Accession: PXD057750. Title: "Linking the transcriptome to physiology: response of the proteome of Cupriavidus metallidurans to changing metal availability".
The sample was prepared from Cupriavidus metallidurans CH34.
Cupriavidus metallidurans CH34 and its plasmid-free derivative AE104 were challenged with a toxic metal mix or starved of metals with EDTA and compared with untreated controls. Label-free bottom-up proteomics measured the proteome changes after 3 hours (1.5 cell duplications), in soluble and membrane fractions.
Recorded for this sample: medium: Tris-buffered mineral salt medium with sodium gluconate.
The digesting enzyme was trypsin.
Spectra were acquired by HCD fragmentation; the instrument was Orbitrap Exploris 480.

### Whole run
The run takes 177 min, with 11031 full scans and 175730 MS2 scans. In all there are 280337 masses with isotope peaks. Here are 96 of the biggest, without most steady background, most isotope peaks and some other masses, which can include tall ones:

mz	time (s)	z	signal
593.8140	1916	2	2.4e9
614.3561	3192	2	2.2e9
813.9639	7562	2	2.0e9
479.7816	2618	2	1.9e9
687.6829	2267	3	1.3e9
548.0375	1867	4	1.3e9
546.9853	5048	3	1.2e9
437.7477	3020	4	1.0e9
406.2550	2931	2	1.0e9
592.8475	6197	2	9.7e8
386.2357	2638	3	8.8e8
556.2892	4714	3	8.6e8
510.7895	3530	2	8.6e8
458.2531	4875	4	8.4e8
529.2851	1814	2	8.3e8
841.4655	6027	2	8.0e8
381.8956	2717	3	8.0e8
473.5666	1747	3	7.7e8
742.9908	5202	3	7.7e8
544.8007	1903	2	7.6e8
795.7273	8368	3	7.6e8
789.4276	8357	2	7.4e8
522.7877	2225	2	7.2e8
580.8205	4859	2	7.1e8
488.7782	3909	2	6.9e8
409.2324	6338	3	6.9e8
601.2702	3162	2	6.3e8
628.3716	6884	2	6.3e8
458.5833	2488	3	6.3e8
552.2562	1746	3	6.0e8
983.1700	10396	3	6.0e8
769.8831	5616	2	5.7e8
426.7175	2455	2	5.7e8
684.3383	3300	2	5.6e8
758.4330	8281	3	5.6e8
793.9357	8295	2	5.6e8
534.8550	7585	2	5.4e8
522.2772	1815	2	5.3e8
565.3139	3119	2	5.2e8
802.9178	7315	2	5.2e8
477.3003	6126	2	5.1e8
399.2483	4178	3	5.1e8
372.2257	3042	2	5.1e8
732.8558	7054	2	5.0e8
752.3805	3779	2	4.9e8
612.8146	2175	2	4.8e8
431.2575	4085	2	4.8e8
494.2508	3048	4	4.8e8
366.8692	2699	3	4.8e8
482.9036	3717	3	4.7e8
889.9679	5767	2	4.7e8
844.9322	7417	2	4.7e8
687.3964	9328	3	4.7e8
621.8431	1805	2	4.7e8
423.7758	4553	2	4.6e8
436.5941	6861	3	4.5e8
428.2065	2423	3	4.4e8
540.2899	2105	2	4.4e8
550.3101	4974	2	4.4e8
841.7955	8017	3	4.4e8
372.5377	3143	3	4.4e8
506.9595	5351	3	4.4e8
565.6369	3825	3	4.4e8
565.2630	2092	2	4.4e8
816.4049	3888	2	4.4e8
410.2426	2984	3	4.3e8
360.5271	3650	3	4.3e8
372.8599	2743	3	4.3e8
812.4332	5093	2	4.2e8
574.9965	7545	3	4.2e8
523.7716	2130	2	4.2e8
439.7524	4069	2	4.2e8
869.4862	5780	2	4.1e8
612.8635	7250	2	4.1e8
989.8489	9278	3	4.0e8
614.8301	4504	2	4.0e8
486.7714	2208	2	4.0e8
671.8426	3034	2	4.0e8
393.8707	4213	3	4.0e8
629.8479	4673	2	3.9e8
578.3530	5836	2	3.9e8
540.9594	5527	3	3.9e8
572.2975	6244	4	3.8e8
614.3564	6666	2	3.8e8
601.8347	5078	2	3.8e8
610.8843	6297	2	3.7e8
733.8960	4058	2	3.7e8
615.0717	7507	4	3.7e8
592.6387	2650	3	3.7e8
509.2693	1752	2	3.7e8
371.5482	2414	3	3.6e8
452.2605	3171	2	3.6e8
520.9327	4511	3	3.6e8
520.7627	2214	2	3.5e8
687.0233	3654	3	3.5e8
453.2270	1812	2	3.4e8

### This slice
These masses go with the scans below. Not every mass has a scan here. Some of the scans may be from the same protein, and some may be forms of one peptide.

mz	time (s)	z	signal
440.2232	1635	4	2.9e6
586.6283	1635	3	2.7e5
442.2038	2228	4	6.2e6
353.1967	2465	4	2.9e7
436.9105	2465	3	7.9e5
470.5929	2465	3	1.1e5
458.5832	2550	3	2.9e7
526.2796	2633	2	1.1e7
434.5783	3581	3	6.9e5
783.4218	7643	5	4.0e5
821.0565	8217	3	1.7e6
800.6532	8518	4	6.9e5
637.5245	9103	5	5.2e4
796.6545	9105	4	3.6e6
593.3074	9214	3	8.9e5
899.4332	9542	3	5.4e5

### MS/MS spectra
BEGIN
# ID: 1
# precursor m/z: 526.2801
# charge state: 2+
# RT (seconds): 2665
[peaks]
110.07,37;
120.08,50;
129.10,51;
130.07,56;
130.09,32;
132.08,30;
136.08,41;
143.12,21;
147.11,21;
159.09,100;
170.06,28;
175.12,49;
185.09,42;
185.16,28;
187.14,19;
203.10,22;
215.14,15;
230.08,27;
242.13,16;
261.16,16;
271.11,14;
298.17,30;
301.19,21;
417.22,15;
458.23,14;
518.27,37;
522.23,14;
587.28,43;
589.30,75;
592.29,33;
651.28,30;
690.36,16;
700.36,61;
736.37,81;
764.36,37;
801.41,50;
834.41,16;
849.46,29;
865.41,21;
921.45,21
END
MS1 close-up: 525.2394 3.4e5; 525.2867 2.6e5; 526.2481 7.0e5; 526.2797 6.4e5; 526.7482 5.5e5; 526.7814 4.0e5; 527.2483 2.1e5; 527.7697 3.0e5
Rank 1: TTLFATGGAGR
Match confidence: 0.99
From: Succinate dehydrogenase flavoprotein subunit (sdhA, Q1LKG5)
Fragment assignments: {"120.08": "immonium F", "175.12": "y1", "185.09": "b2-H2O", "203.10": "b2", "298.17": "b3-H2O", "417.22": "y5", "518.27": "y6", "589.30": "y7", "736.37": "y8", "849.46": "y9"}

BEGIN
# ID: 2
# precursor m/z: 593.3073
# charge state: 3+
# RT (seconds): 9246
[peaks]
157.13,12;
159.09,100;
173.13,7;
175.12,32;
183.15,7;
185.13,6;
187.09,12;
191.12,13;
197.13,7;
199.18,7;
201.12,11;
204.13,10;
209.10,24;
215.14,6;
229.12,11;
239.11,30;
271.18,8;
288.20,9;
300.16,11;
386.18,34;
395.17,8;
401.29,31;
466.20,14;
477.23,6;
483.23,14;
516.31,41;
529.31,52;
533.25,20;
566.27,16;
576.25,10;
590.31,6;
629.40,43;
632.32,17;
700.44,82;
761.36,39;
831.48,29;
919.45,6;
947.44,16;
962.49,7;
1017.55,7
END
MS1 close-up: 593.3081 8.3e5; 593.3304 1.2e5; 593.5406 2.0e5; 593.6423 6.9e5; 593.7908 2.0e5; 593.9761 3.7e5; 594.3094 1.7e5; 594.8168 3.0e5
Rank 1: THFFVEWMALDLIR
Match confidence: 0.99
From: Succinate dehydrogenase flavoprotein subunit (sdhA, Q1LKG5)
Fragment assignments: {"157.13": "int(AL-CO)", "159.09": "immonium W", "175.12": "y1", "185.13": "int(AL)", "201.12": "int(VE-CO)", "229.12": "int(VE)", "239.11": "b2", "271.18": "y2-NH3", "288.20": "y2", "300.16": "int(ALD)", "386.18": "b3", "401.29": "y3", "516.31": "y4", "533.25": "b4", "629.40": "y5", "632.32": "b5", "700.44": "y6", "761.36": "b6", "831.48": "y7", "919.45": "a7", "947.44": "b7", "1017.55": "y8"}

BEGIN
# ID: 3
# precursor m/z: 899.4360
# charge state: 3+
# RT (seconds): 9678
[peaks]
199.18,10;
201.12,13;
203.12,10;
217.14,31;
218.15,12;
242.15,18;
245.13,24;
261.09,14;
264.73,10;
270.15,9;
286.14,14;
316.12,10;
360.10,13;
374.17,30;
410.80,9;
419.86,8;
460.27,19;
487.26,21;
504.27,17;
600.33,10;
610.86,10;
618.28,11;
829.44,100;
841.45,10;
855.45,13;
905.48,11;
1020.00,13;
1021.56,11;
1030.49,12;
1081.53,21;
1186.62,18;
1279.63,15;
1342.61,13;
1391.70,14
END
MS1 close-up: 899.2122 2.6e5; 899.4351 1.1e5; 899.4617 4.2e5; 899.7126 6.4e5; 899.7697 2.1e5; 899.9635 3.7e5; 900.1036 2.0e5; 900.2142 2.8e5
Rank 1: DEDGDVLGVTALEMETGEVYILEAK
Match confidence: 0.60
From: Succinate dehydrogenase flavoprotein subunit (sdhA, Q1LKG5), if the peptide is right
Fragment assignments: {"201.12": "y2-NH3", "218.15": "y2", "360.10": "b3", "460.27": "y4", "1021.56": "y9"}
Apparently also in the isolation window: IMEILSNATNVIAEGEVLQLLNM(+15.99)HDPEVTVER, 4+, precursor 899.21. Ions: b2 245.13, b3 374.17, b4 487.26, y4 504.27, y7 829.44, y9 1081.53, y11 1342.61

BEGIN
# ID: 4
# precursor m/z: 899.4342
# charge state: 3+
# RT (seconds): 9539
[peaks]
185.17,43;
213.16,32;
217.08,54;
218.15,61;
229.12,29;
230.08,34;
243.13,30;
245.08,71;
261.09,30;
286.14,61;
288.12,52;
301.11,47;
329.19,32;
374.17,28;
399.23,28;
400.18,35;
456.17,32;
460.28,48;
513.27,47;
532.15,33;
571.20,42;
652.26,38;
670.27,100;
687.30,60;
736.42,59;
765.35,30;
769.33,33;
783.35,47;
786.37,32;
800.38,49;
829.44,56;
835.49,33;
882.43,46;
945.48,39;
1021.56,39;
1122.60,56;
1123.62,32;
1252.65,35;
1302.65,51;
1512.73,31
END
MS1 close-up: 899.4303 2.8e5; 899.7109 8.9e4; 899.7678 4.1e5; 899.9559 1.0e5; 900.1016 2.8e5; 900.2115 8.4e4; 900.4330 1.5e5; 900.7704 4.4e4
Rank 1: DEDGDVLGVTALEMETGEVYILEAK
Match confidence: 0.90
From: Succinate dehydrogenase flavoprotein subunit (sdhA, Q1LKG5)
Fragment assignments: {"217.08": "a2", "218.15": "y2", "245.08": "b2", "286.14": "int(GEV)", "288.12": "int(ETG)", "329.19": "y3-H2O", "374.17": "int(LEM)", "460.28": "y4", "532.15": "b5", "736.42": "y6", "835.49": "y7", "1021.56": "y9", "1122.60": "y10"}

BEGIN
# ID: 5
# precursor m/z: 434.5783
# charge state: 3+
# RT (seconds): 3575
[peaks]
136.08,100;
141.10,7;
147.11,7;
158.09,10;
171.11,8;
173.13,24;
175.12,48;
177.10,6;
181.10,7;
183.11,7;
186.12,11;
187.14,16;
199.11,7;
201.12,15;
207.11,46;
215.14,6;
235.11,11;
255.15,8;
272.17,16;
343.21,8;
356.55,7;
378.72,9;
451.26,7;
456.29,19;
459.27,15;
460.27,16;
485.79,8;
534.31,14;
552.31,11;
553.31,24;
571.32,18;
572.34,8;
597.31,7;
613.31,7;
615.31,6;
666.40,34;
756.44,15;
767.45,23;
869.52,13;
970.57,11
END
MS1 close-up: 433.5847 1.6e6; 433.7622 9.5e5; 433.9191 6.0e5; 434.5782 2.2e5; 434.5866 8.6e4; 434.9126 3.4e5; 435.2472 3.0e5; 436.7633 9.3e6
Rank 1: YAPTLK(+57.02)DLAPR
Match confidence: 0.90
From: Succinate dehydrogenase flavoprotein subunit (sdhA, Q1LKG5)
Fragment assignments: {"136.08": "immonium Y", "158.09": "y1-NH3", "171.11": "int(PT-CO)", "175.12": "y1", "181.10": "int(PT-H2O)", "187.14": "int(TL-CO)", "199.11": "int(PT)", "207.11": "a2", "215.14": "int(TL)", "235.11": "b2", "255.15": "y2-NH3", "272.17": "y2", "343.21": "y3", "356.55": "y9+++", "378.72": "y6++", "456.29": "y4", "485.79": "y8++", "534.31": "y9++", "553.31": "y5-H2O", "571.32": "y5", "756.44": "y6", "869.52": "y7", "970.57": "y8"}

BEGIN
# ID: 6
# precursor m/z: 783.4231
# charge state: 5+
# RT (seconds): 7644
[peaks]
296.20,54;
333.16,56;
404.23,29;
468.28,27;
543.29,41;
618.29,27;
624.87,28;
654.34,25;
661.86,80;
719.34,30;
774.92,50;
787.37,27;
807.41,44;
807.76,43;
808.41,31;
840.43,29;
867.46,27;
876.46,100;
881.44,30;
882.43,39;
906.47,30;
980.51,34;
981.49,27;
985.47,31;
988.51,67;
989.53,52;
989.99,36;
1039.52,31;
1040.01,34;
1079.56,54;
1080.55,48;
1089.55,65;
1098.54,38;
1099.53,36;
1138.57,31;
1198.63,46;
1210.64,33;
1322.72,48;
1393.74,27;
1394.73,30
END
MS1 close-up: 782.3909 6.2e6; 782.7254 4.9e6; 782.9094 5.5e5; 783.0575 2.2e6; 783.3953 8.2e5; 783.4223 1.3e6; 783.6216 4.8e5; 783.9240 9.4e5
Rank 1: FANVDAIKEPIPVVPTIHYQMGGIPTNFHGQVVVPK
Match confidence: 0.60
From: Succinate dehydrogenase flavoprotein subunit (sdhA, Q1LKG5), if the peptide is right
Fragment assignments: {"296.20": "int(PVV)", "333.16": "b3", "468.28": "int(IKEP)", "543.29": "b10++", "618.29": "b6", "661.86": "y12++", "807.41": "y22+++", "807.76": "b22+++", "988.51": "b9", "1198.63": "b11", "1210.64": "y22++", "1322.72": "y12"}

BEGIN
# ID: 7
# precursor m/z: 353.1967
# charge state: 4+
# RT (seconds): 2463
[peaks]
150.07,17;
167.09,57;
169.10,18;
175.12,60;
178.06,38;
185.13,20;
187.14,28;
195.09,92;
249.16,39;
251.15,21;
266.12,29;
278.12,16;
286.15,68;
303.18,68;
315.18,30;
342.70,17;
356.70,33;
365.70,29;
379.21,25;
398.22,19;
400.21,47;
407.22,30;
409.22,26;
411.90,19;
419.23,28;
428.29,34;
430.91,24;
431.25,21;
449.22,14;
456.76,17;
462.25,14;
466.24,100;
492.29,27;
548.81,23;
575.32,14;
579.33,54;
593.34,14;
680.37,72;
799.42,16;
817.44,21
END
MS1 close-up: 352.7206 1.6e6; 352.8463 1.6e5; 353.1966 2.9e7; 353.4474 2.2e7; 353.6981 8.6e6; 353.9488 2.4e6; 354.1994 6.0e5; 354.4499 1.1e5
Rank 1: TGHALLHTLYQR
Match confidence: 0.99
From: Succinate dehydrogenase flavoprotein subunit (sdhA, Q1LKG5)
Fragment assignments: {"167.09": "int(GH-CO)", "175.12": "y1", "185.13": "int(AL)", "195.09": "int(GH)", "251.15": "int(LH)", "266.12": "int(GHA)", "278.12": "b3-H2O", "286.15": "y2-NH3", "303.18": "y2", "356.70": "b7-H2O++", "365.70": "b7++", "379.21": "int(GHAL)", "400.21": "y6-H2O++", "407.22": "b8-H2O++", "409.22": "y6++", "449.22": "y3-NH3", "456.76": "y7-H2O++", "462.25": "b5-H2O", "466.24": "y3", "548.81": "y9-H2O++", "575.32": "b6-H2O", "579.33": "y4", "593.34": "b6", "680.37": "y5", "799.42": "y6-H2O", "817.44": "y6"}

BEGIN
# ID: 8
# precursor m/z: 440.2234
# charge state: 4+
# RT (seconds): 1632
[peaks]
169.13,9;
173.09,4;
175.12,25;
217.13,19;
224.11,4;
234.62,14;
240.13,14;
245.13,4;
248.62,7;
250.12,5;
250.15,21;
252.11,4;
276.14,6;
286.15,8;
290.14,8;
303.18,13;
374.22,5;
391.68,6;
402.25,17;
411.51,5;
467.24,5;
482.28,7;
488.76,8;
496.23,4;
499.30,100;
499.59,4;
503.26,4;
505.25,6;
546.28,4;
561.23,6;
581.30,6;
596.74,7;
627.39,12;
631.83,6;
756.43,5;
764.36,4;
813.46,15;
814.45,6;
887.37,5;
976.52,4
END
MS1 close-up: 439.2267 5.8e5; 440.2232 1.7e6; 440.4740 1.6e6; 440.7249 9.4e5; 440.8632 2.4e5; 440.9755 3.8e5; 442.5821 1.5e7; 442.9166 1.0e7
Rank 1: PFGGHTANYGEKPVQR
Match confidence: 0.99
From: Succinate dehydrogenase flavoprotein subunit (sdhA, Q1LKG5)
Fragment assignments: {"173.09": "int(TA)", "175.12": "y1", "217.13": "a2", "245.13": "b2", "248.62": "b5++", "250.15": "y4++", "252.11": "int(GGH)", "286.15": "y2-NH3", "290.14": "b6-H2O++", "303.18": "y2", "391.68": "b8++", "402.25": "y3", "467.24": "y12+++", "482.28": "y4-NH3", "488.76": "y8++", "496.23": "b5", "499.30": "y4", "505.25": "y14+++", "581.30": "y10++", "627.39": "y5", "631.83": "y11++", "756.43": "y6", "813.46": "y7", "976.52": "y8"}

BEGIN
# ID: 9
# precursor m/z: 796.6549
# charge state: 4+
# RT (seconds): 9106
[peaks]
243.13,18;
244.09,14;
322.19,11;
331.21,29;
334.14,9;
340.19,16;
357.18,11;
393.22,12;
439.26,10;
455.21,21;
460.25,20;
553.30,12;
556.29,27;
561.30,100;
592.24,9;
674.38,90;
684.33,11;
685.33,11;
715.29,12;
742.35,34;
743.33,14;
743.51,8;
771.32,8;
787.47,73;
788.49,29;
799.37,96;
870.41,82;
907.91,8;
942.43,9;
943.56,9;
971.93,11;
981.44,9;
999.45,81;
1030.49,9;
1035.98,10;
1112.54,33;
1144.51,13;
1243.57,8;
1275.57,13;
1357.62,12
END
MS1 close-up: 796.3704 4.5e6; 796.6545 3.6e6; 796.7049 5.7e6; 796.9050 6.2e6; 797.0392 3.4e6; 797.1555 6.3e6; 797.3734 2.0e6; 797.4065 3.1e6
Rank 1: AGVPLEDMEFWQFHPTGVAGAGVLITEGVR
Match confidence: 0.90
From: Succinate dehydrogenase flavoprotein subunit (sdhA, Q1LKG5)
Fragment assignments: {"331.21": "y3", "340.19": "int(PLE)", "455.21": "int(PLED)", "460.25": "y4", "561.30": "y5", "674.38": "y6", "787.47": "y7", "942.43": "b9", "943.56": "y9", "971.93": "b17++", "1275.57": "b11"}
Apparently also in the isolation window: DAFGSNPVLENMLEAGGEYAFR, 3+, precursor 796.37. Ions: y2 322.19, b3 334.14, y3 393.22, y4 556.29, b6 592.24, y5 685.33, y6 742.35, y7 799.37, y8 870.41, y9 999.45, y10 1112.54, y11 1243.57, y12 1357.62

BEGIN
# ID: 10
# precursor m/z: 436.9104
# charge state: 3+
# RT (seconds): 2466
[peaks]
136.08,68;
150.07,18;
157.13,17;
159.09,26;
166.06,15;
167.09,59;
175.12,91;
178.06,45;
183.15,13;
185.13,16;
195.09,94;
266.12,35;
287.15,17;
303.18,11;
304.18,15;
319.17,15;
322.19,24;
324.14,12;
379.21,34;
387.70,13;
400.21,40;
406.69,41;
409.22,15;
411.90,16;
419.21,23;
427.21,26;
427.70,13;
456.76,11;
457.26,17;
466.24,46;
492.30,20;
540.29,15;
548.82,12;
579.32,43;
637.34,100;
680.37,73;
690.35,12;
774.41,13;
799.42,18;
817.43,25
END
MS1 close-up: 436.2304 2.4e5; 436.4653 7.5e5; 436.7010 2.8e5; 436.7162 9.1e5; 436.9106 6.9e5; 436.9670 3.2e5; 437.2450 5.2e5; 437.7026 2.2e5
Relative to scan 7, the neutral mass is about 101.05 Da lighter. The two peak together, so the shorter may have broken off the longer in the ion source. Recurring here: scan 7's y1, y2, y3, y4, y5, y6 and y6++. Moved by the same mass: that scan's b6 to 492.30 (b5 here).
Rank 1: GHALLHTLYQR
Match confidence: 0.99
From: Succinate dehydrogenase flavoprotein subunit (sdhA, Q1LKG5)
Fragment assignments: {"136.08": "immonium Y", "157.13": "int(AL-CO)", "167.09": "a2", "175.12": "y1", "185.13": "int(AL)", "195.09": "b2", "266.12": "b3", "303.18": "y2", "322.19": "int(HAL)", "379.21": "b4", "400.21": "y6-H2O++", "409.22": "y6++", "456.76": "y7-H2O++", "466.24": "y3", "492.30": "b5", "548.82": "y9-H2O++", "579.32": "y4", "680.37": "y5", "799.42": "y6-H2O", "817.43": "y6"}

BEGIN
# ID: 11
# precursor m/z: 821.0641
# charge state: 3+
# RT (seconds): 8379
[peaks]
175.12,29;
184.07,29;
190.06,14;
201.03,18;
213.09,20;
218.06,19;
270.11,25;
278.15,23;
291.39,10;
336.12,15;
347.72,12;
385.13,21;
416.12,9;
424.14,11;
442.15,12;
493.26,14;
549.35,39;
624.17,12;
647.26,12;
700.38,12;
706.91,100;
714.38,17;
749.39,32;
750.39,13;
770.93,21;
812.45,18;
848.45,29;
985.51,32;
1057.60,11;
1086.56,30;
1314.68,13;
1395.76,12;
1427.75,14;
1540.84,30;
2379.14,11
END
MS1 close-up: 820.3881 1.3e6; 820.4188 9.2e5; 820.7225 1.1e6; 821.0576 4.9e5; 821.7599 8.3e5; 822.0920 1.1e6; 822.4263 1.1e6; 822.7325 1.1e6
Rank 1: GC(+57.02)GPN(+0.98)GDYVLLDLTHVGAETIMK
Match confidence: 0.90
From: Succinate dehydrogenase flavoprotein subunit (sdhA, Q1LKG5)
Fragment assignments: {"190.06": "a2", "218.06": "b2", "270.11": "int(GPN(+0.98))", "278.15": "y2", "385.13": "int(PN(+0.98)GD)", "493.26": "y9++", "647.26": "int(PN(+0.98)GDYV)", "714.38": "y13++", "749.39": "y7", "770.93": "y14++", "848.45": "y8", "985.51": "y9", "1086.56": "y10", "1314.68": "y12", "1427.75": "y13", "1540.84": "y14"}

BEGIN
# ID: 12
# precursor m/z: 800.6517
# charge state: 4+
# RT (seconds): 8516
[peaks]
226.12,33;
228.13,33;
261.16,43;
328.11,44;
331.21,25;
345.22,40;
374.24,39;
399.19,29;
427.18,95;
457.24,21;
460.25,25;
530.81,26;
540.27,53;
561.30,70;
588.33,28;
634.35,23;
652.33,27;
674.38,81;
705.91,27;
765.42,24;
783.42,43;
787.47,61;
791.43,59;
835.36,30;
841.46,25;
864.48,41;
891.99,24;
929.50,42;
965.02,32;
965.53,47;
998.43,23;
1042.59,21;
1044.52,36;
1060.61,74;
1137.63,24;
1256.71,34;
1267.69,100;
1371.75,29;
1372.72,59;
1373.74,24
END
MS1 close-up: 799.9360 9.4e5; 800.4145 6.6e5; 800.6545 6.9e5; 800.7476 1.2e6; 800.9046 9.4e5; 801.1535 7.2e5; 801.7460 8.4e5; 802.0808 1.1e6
Compared with scan 9, this peptide measures about 15.99 Da heavier. The peaks in common include that scan's y3, y4, y5, y6 and y7.
Rank 1: AGVPLEDM(+15.99)EFWQFHPTGVAGAGVLITEGVR
Match confidence: 0.60
From: Succinate dehydrogenase flavoprotein subunit (sdhA, Q1LKG5), if the peptide is right
Fragment assignments: {"228.13": "b3", "331.21": "y3", "460.25": "y4", "561.30": "y5", "674.38": "y6", "787.47": "y7"}

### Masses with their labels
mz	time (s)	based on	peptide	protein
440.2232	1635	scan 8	PFGGHTANYGEKPVQR	sdhA
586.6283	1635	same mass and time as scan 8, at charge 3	PFGGHTANYGEKPVQR	sdhA
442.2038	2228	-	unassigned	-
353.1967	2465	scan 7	TGHALLHTLYQR	sdhA
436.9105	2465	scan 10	GHALLHTLYQR	sdhA
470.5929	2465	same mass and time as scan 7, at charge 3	TGHALLHTLYQR	sdhA
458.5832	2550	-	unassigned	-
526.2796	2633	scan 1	TTLFATGGAGR	sdhA
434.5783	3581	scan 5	YAPTLK(+57.02)DLAPR	sdhA
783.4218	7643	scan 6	FANVDAIKEPIPVVPTIHYQMGGIPTNFHGQVVVPK (uncertain)	sdhA, if the peptide is right
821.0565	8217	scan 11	GC(+57.02)GPN(+0.98)GDYVLLDLTHVGAETIMK	sdhA
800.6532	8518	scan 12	AGVPLEDM(+15.99)EFWQFHPTGVAGAGVLITEGVR (uncertain)	sdhA, if the peptide is right
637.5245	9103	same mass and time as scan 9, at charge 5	AGVPLEDMEFWQFHPTGVAGAGVLITEGVR	sdhA
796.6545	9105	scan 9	AGVPLEDMEFWQFHPTGVAGAGVLITEGVR	sdhA
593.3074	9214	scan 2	THFFVEWMALDLIR	sdhA
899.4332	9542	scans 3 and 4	DEDGDVLGVTALEMETGEVYILEAK	sdhA

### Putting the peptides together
- Scans 1, 2, 4, 5, 7, 8, 9, 10 and 11: 9 peptides of Succinate dehydrogenase flavoprotein subunit (sdhA, Q1LKG5). These scans cover residues 123-138, 146-157, 163-212, 234-263, 281-291 and 307-329 of its 592 residues. Scans 3, 6 and 12 may belong here too.